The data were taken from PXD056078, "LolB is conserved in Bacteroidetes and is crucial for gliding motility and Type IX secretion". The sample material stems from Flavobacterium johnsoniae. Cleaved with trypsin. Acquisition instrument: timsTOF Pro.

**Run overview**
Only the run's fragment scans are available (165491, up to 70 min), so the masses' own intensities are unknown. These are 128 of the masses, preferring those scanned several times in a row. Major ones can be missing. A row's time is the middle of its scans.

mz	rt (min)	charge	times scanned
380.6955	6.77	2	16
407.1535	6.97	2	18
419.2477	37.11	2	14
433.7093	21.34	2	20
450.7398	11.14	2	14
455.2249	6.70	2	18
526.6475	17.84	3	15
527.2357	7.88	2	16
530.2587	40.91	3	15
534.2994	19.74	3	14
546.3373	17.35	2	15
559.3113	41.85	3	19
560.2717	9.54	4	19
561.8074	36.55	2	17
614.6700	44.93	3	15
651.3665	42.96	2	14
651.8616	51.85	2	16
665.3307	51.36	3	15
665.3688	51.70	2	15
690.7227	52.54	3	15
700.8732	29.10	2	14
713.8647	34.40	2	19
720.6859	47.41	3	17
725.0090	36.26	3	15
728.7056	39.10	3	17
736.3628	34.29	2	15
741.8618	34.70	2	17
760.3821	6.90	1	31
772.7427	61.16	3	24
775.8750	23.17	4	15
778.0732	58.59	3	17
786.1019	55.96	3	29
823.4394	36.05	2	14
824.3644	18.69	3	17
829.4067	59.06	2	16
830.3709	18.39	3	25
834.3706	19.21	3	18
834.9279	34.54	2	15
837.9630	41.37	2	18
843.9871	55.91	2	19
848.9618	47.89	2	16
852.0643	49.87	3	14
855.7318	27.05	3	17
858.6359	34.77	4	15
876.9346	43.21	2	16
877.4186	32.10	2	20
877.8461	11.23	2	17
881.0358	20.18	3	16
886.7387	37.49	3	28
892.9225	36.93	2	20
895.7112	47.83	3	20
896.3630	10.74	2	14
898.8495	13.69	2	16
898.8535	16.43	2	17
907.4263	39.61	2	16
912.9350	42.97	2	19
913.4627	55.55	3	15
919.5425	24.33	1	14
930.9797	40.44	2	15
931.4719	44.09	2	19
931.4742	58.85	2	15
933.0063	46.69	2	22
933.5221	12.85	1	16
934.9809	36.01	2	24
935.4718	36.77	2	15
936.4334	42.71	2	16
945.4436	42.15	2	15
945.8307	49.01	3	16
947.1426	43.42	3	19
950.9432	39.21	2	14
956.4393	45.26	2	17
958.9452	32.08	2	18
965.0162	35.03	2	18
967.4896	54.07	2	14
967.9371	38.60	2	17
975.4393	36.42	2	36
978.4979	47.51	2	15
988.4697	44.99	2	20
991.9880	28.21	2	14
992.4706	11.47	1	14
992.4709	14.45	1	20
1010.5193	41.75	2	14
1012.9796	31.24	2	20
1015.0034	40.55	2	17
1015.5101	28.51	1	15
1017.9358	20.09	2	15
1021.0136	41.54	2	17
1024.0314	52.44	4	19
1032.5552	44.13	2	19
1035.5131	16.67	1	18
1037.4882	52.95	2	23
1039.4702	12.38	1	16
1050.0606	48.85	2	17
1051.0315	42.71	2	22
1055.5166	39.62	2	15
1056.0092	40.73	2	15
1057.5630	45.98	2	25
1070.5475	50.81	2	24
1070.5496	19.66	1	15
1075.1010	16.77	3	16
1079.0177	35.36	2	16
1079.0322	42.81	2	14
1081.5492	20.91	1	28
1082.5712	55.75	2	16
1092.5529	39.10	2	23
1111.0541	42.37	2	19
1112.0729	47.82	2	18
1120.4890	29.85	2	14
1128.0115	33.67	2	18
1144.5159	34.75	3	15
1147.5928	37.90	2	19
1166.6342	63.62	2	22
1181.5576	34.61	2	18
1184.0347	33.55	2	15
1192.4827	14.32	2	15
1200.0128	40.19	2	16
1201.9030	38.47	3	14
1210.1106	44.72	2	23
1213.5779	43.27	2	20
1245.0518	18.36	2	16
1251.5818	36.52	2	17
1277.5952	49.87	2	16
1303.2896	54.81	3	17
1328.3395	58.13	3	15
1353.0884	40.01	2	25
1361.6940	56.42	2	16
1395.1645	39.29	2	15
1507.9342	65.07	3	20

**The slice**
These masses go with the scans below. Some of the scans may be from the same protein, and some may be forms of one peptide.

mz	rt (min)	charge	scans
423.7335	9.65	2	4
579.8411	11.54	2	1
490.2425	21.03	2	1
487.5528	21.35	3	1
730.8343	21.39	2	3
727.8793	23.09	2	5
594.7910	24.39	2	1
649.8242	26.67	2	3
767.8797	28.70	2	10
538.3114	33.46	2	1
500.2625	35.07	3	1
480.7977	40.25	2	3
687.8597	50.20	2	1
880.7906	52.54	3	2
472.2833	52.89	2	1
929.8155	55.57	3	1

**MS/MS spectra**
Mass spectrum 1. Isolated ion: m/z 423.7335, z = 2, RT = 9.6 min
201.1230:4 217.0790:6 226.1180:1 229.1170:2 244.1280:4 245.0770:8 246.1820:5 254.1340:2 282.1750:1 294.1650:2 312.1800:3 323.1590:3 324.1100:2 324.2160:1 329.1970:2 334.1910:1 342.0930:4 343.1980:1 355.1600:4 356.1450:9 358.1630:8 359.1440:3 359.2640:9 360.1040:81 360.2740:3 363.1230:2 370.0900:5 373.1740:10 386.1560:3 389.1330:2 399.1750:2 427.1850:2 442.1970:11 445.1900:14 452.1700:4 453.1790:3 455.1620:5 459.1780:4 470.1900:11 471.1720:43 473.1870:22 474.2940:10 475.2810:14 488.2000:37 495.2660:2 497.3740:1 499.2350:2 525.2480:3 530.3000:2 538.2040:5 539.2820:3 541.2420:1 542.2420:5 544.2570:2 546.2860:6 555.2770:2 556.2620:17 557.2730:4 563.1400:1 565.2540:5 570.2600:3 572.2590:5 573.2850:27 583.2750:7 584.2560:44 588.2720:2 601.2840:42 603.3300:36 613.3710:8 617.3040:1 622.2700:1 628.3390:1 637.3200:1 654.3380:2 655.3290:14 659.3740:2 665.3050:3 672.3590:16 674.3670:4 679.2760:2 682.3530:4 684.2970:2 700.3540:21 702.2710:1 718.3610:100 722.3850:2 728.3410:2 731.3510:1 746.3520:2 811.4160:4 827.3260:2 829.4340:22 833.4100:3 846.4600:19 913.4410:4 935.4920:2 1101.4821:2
Possible peptides:
1) KDEDLVK (confidence 0.99)
Ion assignments:
y2 246.1820
y3 359.2640
y4 474.2940
y5 603.3300
y6 718.3610
b2 244.1280
b3 373.1740
b4 488.2000
b5 601.2840
b6 700.3540
b2-H2O 226.1180
b3-H2O 355.1600
b3-NH3 356.1450
b4-H2O 470.1900
b4-NH3 471.1720
b5-H2O 583.2750
b5-NH3 584.2560
b6-H2O 682.3530
a5 573.2850
a6 672.3590
parent 846.4600
int. DL-CO 201.1230
int. DL 229.1170
int. DE 245.0770
int. DED-H2O 342.0930
int. EDL 358.1630
int. DED 360.1040
int. DEDL 473.1870

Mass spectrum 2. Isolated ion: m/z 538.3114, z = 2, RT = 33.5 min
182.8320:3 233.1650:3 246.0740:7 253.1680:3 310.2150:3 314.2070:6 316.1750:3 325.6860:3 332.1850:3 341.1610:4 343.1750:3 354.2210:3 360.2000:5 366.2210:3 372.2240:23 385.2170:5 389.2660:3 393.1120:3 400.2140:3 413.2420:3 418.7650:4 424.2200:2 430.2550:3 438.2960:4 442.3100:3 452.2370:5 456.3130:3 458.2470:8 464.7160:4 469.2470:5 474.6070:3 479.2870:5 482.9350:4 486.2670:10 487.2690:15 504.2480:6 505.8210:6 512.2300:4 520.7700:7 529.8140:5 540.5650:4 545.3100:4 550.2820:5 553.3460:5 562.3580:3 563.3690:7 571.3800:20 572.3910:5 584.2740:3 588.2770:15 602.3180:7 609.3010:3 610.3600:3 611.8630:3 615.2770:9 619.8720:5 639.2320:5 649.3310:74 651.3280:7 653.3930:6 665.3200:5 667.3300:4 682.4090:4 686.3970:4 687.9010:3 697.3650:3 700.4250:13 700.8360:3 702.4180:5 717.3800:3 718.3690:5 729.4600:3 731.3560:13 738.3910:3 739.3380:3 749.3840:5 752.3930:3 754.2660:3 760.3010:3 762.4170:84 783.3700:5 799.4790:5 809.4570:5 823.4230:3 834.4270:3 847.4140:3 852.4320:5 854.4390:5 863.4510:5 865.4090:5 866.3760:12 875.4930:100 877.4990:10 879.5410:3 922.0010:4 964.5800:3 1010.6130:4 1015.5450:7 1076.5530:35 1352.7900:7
Possible peptides:
1) SLLLYNPQK (confidence 0.99)
Ion assignments:
y3 372.2240
y4 486.2670
y5 649.3310
y6 762.4170
y7 875.4930
b3 314.2070

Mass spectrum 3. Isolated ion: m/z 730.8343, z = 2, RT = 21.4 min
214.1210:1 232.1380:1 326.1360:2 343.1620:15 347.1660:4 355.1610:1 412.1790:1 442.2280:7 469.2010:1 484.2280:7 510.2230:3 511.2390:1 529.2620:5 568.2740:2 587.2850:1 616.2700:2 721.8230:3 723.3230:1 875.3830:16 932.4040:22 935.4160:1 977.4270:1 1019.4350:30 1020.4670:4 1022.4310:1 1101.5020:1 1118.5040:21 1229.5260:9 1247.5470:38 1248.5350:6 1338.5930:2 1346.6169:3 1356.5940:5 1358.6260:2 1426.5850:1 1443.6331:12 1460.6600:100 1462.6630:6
Possible peptides:
1) NVEVSGPYMHDGR (confidence 0.99)
Ion assignments:
y2 232.1380
y3 347.1660
y4 484.2280
y7 875.3830
y8 932.4040
y9 1019.4350
y9^2 510.2230
y10 1118.5040
y11 1247.5470
y12 1346.6169
b2 214.1210
b3 343.1620
b4 442.2280
b5 529.2620
b11 1229.5260
b3-NH3 326.1360
b6-H2O 568.2740
parent-H2O^2 721.8230
parent 1460.6600

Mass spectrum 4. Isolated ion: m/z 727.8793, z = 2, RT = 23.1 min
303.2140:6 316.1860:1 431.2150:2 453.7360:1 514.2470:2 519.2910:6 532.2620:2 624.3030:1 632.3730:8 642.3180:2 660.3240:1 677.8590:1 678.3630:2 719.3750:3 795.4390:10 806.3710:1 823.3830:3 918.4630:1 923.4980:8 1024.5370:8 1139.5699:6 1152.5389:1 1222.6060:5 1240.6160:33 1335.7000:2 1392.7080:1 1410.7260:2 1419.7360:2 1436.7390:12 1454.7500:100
Possible peptides:
1) TLTDTQYLTDKR (confidence 0.99)
Ion assignments:
y2 303.2140
y4 519.2910
y5 632.3730
y6 795.4390
y7 923.4980
y8 1024.5370
y9 1139.5699
y10 1240.6160
b3 316.1860
b4 431.2150
b5 532.2620
b6 660.3240
b7 823.3830
b10 1152.5389
y7-NH3^2 453.7360
y10-H2O 1222.6060
y11-H2O 1335.7000
b5-H2O 514.2470
b6-H2O 642.3180
b7-NH3 806.3710
b8-H2O 918.4630
parent-NH3^2 719.3750
parent 1454.7500

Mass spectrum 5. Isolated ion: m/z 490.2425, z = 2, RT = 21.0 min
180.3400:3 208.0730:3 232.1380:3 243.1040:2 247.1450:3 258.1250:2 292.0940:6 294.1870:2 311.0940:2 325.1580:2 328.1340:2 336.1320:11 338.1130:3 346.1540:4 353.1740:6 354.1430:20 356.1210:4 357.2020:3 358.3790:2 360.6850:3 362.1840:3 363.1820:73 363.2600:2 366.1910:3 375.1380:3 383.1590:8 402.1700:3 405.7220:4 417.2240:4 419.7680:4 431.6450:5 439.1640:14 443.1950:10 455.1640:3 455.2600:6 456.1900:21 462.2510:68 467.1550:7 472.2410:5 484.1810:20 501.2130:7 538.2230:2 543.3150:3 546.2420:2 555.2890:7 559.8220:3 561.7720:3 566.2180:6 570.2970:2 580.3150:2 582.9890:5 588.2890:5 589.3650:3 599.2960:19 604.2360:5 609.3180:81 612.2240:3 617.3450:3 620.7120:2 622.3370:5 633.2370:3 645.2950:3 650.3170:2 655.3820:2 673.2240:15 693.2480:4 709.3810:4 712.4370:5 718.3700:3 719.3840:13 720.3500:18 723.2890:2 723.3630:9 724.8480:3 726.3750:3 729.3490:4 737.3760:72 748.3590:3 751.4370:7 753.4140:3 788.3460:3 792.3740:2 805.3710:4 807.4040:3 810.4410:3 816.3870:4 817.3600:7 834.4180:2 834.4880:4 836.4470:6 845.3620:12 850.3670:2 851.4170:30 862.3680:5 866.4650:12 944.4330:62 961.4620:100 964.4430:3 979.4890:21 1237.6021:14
Possible peptides:
1) QNQFVMGR (confidence 0.99)
Ion assignments:
y2 232.1380
y3 363.1820
y4 462.2510
y5 609.3180
y6 737.3760
y7 851.4170
b2 243.1040
b6 748.3590
b7 805.3710
y3-NH3 346.1540
y6-NH3 720.3500
y6-NH3^2 360.6850
b3-NH3 354.1430
b4-NH3 501.2130
b5-H2O 599.2960
b7-NH3 788.3460
int. FV 247.1450

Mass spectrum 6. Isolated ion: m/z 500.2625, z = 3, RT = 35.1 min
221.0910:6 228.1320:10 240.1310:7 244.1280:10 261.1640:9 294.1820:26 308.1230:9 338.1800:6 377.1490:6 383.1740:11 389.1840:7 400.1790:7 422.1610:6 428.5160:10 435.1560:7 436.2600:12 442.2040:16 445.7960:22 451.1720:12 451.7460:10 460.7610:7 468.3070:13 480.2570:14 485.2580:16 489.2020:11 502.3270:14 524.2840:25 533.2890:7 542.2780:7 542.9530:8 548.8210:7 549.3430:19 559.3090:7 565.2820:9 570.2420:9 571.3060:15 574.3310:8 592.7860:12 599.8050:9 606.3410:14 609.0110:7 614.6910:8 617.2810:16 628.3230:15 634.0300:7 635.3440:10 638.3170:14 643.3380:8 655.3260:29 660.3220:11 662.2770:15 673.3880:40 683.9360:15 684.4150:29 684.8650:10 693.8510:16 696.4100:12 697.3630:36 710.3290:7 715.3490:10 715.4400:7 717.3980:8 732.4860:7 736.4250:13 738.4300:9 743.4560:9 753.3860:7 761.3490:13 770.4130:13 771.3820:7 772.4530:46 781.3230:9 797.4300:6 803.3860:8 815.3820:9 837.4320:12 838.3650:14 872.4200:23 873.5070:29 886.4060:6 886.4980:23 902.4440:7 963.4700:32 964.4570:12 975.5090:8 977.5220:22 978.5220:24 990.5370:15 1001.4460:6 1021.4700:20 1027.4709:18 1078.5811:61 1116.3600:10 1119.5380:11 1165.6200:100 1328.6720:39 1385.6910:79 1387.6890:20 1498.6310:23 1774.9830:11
Possible peptides:
1) IGYSTGSHFIAAFK (confidence 0.99)
Ion assignments:
y2 294.1820
y4 436.2600
y5 549.3430
y6 696.4100
y8^2 460.7610
y9 977.5220
y10 1078.5811
y11 1165.6200
y12 1328.6720
y13 1385.6910
b8 803.3860
y8-H2O^2 451.7460
y9-H2O^2 480.2570
y9+i 978.5220

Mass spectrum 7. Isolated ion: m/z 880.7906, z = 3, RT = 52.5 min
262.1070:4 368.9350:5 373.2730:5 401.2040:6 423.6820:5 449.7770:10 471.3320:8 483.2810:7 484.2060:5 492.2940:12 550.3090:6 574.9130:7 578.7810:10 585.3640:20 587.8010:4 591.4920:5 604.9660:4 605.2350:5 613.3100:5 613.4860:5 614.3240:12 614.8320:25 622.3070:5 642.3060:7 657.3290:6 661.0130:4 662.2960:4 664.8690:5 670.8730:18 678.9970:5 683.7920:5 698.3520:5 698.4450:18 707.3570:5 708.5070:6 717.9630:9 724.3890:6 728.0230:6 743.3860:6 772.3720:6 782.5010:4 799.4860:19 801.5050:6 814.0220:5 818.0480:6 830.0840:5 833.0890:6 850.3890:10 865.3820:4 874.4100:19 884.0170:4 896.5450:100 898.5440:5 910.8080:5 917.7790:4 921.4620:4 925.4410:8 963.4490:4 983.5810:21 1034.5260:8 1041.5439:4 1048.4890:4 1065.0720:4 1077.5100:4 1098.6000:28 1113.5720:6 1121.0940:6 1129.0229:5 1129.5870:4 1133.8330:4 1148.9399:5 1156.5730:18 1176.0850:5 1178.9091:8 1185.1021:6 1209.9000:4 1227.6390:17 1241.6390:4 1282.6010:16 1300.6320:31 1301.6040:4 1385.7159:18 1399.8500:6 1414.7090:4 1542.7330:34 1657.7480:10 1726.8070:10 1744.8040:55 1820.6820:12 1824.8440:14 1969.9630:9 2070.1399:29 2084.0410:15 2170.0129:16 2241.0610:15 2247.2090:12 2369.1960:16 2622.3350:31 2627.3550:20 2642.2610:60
Possible peptides:
1) GTLEGVLDHYASGIEDSPTLDPILK (confidence 0.99)
Ion assignments:
y5 585.3640
y6 698.4450
y7 799.4860
y8 896.5450
y9 983.5810
y9^2 492.2940
y10 1098.6000
y11 1227.6390
y11^2 614.3240
y12^2 670.8730
y19 2084.0410
y22 2369.1960
y22^2 1185.1021
y23^2 1241.6390
b4 401.2040
b11 1156.5730
b11^2 578.7810
b12^2 622.3070
b13 1300.6320
b14^2 707.3570
b15 1542.7330
b16 1657.7480
b17 1744.8040
y9-H2O^2 483.2810
y22-H2O^2 1176.0850
b13-H2O 1282.6010
b14-H2O^2 698.3520
b17-H2O 1726.8070

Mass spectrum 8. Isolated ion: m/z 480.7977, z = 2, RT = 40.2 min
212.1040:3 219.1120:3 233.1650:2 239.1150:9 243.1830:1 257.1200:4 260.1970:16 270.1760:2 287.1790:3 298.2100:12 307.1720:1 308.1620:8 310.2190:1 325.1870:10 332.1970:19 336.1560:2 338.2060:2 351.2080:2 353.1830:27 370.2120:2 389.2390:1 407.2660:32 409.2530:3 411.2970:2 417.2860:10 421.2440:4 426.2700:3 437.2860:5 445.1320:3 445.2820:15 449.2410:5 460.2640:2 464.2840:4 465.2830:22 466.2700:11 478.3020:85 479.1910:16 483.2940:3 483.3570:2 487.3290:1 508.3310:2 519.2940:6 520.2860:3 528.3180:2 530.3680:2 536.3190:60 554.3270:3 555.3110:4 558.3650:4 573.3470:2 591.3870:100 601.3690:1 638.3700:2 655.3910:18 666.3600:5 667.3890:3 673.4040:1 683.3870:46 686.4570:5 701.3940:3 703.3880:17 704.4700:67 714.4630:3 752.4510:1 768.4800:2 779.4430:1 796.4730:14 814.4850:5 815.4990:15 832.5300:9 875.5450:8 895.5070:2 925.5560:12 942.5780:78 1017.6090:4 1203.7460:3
Possible peptides:
1) QQIIAFLK (confidence 0.99)
Ion assignments:
y2 260.1970
y3 407.2660
y4 478.3020
y5 591.3870
y6 704.4700
y7 832.5300
b3 370.2120
b4 483.2940
b5 554.3270
b6 701.3940
b7 814.4850
y7-NH3 815.4990
b2-H2O 239.1150
b3-NH3 353.1830
b4-H2O 465.2830
b4-NH3 466.2700
b5-H2O 536.3190
b6-H2O 683.3870
b7-H2O 796.4730
a6 673.4040
int. AF 219.1120
int. IIA 298.2100
int. IAF 332.1970
int. QIIA 426.2700
int. IIAF 445.2820

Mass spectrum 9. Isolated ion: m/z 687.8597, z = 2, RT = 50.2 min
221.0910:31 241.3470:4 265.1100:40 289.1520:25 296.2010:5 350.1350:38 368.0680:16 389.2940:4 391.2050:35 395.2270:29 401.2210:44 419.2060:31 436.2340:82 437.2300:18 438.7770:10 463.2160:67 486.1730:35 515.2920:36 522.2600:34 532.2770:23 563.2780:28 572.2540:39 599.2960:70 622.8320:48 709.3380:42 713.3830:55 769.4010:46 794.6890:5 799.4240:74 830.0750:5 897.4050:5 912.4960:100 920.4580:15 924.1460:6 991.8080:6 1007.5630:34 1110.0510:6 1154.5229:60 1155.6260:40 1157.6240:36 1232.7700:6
Possible peptides:
1) GYELLSLYFNR (confidence 0.99)
Ion assignments:
y3 436.2340
y4 599.2960
y6 799.4240
y7 912.4960
b2 221.0910
b3 350.1350
b4 463.2160
y3-NH3 419.2060
y6-H2O^2 391.2050
y8-H2O 1007.5630

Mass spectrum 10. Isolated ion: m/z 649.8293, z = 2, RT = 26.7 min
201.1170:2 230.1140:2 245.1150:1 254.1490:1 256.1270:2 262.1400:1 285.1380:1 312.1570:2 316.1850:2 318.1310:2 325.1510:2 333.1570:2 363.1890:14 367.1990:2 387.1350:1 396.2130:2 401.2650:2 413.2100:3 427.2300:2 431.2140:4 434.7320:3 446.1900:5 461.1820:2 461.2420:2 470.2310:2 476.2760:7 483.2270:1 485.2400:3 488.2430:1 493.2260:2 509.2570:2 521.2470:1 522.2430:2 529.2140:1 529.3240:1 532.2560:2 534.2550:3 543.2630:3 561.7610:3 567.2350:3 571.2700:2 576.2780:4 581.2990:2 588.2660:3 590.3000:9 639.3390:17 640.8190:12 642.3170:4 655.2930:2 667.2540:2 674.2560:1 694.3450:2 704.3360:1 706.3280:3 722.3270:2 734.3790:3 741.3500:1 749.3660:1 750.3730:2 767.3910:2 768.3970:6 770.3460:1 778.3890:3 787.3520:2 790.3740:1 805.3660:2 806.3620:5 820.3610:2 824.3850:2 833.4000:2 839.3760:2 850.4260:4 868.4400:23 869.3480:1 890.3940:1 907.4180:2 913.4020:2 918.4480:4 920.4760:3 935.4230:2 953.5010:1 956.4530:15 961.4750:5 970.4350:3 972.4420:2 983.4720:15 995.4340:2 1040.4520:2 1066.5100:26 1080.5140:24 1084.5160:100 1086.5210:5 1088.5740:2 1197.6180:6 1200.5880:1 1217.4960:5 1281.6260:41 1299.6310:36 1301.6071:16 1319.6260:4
Relative to scan 4, the neutral mass is about 156.10 Da lighter. The peaks in common include scan 4's b3, b4 and b5. Moved by the same mass: scan 4's y4 to 363.1890 (y3 here), y5 to 476.2760 (y4 here), y6 to 639.3390 (y5 here), y7 to 767.3910 (y6 here), y8 to 868.4400 (y7 here).
Possible peptides:
1) TLTDTQYLTDK (confidence 0.99)
Ion assignments:
y2 262.1400
y3 363.1890
y4 476.2760
y5 639.3390
y6 767.3910
y7 868.4400
y7^2 434.7320
y8 983.4720
y9 1084.5160
y10 1197.6180
b3 316.1850
b4 431.2140
b5 532.2560
y2-NH3 245.1150
y6-NH3 750.3730
y7-H2O 850.4260
y8-H2O^2 483.2270
y9-H2O 1066.5100
y9-NH3^2 534.2550
y10-H2O^2 590.3000
b4-H2O 413.2100
b6-H2O 642.3170
b7-H2O 805.3660
b7-NH3 806.3620
b8-H2O 918.4480
parent-H2O^2 640.8190
int. TQ 230.1140
int. TDT 318.1310
int. TDTQ 446.1900
int. YLTD 493.2260

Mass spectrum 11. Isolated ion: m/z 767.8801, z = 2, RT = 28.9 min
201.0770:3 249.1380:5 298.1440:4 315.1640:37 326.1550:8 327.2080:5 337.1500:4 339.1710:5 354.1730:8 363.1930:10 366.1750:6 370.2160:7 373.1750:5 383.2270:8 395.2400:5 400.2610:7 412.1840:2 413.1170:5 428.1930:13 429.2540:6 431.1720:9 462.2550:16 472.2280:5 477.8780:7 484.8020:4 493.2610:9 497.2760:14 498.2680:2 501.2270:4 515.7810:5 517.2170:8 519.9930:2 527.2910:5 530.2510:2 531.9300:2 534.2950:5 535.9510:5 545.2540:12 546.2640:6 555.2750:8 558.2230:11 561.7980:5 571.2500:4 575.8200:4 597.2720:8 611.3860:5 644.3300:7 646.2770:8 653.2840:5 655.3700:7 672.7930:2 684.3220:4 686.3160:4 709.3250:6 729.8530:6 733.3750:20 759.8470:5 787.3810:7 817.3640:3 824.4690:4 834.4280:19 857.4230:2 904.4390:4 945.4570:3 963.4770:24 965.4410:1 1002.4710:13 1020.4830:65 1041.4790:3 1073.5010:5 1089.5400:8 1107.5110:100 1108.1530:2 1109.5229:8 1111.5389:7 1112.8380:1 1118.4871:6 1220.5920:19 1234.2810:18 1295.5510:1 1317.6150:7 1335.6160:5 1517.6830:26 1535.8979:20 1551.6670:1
Possible peptides:
1) SLNLSGETAEAVSEK (confidence 0.99)
Ion assignments:
y3 363.1930
y4 462.2550
y7 733.3750
y8 834.4280
y9 963.4770
y10 1020.4830
y11 1107.5110
y12 1220.5920
b3 315.1640
b10 1002.4710
b11 1073.5010
y6-H2O 644.3300
y9-H2O 945.4570
y11-H2O^2 545.2540
y13-NH3 1317.6150
b3-NH3 298.1440
b5-H2O 497.2760
b6-NH3 555.2750
b7-NH3 684.3220

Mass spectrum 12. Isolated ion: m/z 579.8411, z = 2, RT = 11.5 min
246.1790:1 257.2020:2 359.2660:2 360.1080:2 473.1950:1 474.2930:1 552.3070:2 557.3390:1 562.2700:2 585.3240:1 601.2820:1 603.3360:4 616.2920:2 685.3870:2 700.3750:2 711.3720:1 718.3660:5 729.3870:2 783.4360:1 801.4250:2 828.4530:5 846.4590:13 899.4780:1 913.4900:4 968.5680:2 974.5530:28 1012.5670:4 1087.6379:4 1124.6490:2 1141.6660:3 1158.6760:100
Against scan 1, this peptide measures about 312.22 Da heavier. The peaks in common include that scan's y2, y3, y4, y5 and y6. Moved by the same mass: scan 1's b3 to 685.3870 (b6 here), b6 to 1012.5670 (b9 here).
Possible peptides:
1) AIKKDEDLVK (confidence 0.99)
Ion assignments:
y2 246.1790
y3 359.2660
y4 474.2930
y5 603.3360
y6 718.3660
y7 846.4590
y8 974.5530
y9 1087.6379
b6 685.3870
b9 1012.5670
y5-H2O 585.3240
y7-H2O 828.4530
parent 1158.6760

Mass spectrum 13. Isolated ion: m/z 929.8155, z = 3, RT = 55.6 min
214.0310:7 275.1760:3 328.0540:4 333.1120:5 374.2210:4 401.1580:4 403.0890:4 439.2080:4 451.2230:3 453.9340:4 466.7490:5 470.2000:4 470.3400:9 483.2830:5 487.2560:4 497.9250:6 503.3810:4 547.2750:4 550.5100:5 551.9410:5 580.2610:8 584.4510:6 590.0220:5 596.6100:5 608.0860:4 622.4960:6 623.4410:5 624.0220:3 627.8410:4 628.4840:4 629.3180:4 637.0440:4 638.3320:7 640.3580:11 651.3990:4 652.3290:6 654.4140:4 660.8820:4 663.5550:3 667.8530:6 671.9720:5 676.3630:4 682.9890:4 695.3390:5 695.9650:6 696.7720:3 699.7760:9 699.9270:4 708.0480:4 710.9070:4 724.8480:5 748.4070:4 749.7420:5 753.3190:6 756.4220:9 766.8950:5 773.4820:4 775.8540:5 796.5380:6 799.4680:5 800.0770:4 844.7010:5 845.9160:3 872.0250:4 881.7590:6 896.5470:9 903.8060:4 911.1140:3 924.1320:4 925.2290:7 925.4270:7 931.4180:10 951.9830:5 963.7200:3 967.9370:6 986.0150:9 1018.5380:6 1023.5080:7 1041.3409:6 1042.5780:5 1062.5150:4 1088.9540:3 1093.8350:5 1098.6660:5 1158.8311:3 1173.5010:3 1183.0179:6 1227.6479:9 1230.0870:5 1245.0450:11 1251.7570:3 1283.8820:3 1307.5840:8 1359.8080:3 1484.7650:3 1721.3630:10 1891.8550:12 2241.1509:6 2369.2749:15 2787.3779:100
Compared with scan 7, this peptide measures about 147.07 Da heavier. The peaks in common include that scan's y8 and y11. Shifted by that mass, divided by the ion's charge: scan 7's b11^2 to 652.3290 (b12^2 here), b17 to 1891.8550 (b18 here).
Possible peptides:
1) FGTLEGVLDHYASGIEDSPTLDPILK (confidence 0.60)
Ion assignments:
y4 470.3400
y8 896.5470
y11 1227.6479
y14 1484.7650
b12^2 652.3290
b18 1891.8550
y9-H2O^2 483.2830
parent-NH3^3 924.1320

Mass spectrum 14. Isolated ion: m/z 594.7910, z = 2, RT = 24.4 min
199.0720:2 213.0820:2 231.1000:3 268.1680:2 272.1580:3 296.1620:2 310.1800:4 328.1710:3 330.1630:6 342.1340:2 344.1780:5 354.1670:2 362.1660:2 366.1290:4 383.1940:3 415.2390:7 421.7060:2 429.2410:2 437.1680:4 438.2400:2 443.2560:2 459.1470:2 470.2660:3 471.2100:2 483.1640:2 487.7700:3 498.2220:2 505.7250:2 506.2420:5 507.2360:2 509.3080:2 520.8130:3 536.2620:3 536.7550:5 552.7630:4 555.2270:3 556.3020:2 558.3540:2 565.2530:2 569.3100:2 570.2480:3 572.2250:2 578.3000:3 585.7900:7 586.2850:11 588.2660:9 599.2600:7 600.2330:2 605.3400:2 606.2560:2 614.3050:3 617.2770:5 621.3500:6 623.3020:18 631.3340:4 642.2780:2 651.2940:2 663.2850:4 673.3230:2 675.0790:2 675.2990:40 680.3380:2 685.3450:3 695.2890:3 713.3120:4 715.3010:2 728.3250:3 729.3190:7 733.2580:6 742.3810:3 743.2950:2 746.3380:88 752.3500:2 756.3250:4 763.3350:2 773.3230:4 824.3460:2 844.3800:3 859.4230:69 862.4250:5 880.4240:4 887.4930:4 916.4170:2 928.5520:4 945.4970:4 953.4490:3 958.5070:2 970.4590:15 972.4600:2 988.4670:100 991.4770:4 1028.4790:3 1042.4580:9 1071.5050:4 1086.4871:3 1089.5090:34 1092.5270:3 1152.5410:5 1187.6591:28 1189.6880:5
Possible peptides:
1) VTELASDYYK (confidence 0.99)
Ion assignments:
y2 310.1800
y4 588.2660
y5 675.2990
y6 746.3380
y7 859.4230
y8 988.4670
y9 1089.5090
b3 330.1630
b4 443.2560
b9 1042.4580
y4-H2O 570.2480
y6-H2O 728.3250
y6-NH3 729.3190
y7-NH3^2 421.7060
y8-H2O 970.4590
y9-H2O 1071.5050
y9-H2O^2 536.2620
y9-NH3^2 536.7550
parent-H2O^2 585.7900
parent-NH3^2 586.2850
int. TE 231.1000
int. SDY 366.1290
int. ASDY 437.1680

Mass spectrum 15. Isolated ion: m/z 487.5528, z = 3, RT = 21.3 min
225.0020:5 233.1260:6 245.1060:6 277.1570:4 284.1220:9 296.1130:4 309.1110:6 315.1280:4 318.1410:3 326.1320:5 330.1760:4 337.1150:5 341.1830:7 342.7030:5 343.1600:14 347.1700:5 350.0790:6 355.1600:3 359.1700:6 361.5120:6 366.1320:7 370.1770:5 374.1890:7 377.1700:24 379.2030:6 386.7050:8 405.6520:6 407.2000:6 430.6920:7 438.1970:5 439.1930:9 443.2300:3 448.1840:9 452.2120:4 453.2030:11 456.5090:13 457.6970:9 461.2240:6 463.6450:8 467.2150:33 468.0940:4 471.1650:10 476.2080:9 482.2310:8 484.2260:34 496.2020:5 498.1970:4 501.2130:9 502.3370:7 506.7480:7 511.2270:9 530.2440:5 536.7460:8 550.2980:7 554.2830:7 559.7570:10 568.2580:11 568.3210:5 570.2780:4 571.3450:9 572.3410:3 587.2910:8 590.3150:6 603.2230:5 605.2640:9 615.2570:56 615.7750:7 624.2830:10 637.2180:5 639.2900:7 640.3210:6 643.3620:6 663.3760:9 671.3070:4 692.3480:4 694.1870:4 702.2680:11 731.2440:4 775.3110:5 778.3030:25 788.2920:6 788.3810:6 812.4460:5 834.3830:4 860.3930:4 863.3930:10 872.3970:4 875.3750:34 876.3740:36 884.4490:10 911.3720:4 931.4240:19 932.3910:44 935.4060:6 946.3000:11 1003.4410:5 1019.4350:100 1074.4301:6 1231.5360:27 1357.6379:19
Same neutral mass as scan 3, at another charge and at about the same time. Shared peaks include that scan's b3, y3, y4, y7, y8 and y9.
Possible peptides:
1) NVEVSGPYMHDGR (confidence 0.90)
Ion assignments:
y3 347.1700
y4 484.2260
y5 615.2570
y7 875.3750
y7^2 438.1970
y8 932.3910
y9 1019.4350
y10^2 559.7570
y11^2 624.2830
b3 343.1600
y8-H2O^2 457.6970
y9-H2O^2 501.2130
y11-NH3^2 615.7750
b3-NH3 326.1320
int. VSGP 341.1830
y7+i 876.3740

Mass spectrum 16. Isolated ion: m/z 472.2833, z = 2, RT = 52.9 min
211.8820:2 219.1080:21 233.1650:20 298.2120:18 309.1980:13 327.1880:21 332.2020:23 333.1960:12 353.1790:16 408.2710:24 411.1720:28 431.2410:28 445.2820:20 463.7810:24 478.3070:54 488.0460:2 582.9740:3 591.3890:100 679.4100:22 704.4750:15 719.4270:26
Compared with scan 8, the neutral mass is about 17.03 Da lighter. Recurring here: that scan's y4, y5 and y6. Moved by the same mass: scan 8's b3 to 353.1790.
Possible peptides:
1) (-17.03)-QQIIAFLK (confidence 0.90)
Ion assignments:
y4 478.3070
y5 591.3890
y6 704.4750
b3 353.1790
int. IIA 298.2120
int. IIAF 445.2820

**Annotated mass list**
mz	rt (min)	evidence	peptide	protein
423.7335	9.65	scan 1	KDEDLVK	Transcription termination factor Rho (A0A1M5INY9)
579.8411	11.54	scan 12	AIKKDEDLVK	Transcription termination factor Rho (A0A1M5INY9)
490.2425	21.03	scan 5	QNQFVMGR	Transcription termination factor Rho (A0A1M5INY9)
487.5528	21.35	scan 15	NVEVSGPYMHDGR	Cytochrome c peroxidase (A0A1M6WM85)
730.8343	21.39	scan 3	NVEVSGPYMHDGR	Cytochrome c peroxidase (A0A1M6WM85)
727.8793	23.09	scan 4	TLTDTQYLTDKR	Cytochrome c peroxidase (A0A1M6WM85)
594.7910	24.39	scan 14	VTELASDYYK	Cytochrome c peroxidase (A0A1M6WM85)
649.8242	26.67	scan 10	TLTDTQYLTDK	Cytochrome c peroxidase (A0A1M6WM85)
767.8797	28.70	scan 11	SLNLSGETAEAVSEK	Transcription termination factor Rho (A0A1M5INY9)
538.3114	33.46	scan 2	SLLLYNPQK	Transcriptional regulator, AraC family (A0A1M5REC4)
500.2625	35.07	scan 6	IGYSTGSHFIAAFK	Transcriptional regulator, AraC family (A0A1M5REC4)
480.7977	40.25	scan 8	QQIIAFLK	Cytochrome c peroxidase (A0A1M6WM85)
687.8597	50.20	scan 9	GYELLSLYFNR	Transcriptional regulator, AraC family (A0A1M5REC4)
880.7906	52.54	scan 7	GTLEGVLDHYASGIEDSPTLDPILK	Cytochrome c peroxidase (A0A1M6WM85)
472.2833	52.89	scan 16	(-17.03)-QQIIAFLK	Cytochrome c peroxidase (A0A1M6WM85)
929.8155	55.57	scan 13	FGTLEGVLDHYASGIEDSPTLDPILK (uncertain)	Cytochrome c peroxidase (A0A1M6WM85), if the peptide is right

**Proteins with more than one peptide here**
- Scans 1, 5, 11 and 12: 4 peptides of Transcription termination factor Rho (SAMN05444388_102193, A0A1M5INY9). These scans cover residues 65-72, 89-103 and 123-132 of its 138 residues.
- Scans 2, 6 and 9: 3 peptides of Transcriptional regulator, AraC family (SAMN05444388_108118, A0A1M5REC4). These scans cover residues 66-74, 156-166 and 260-273 of its 291 residues.
- Scans 3, 4, 7, 8, 10, 14, 15 and 16: 6 peptides of Cytochrome c peroxidase (SAMN05444388_102589, A0A1M6WM85). These scans cover residues 254-263, 271-283, 285-309 and 324-343 of its 347 residues. Scan 13 may belong here too.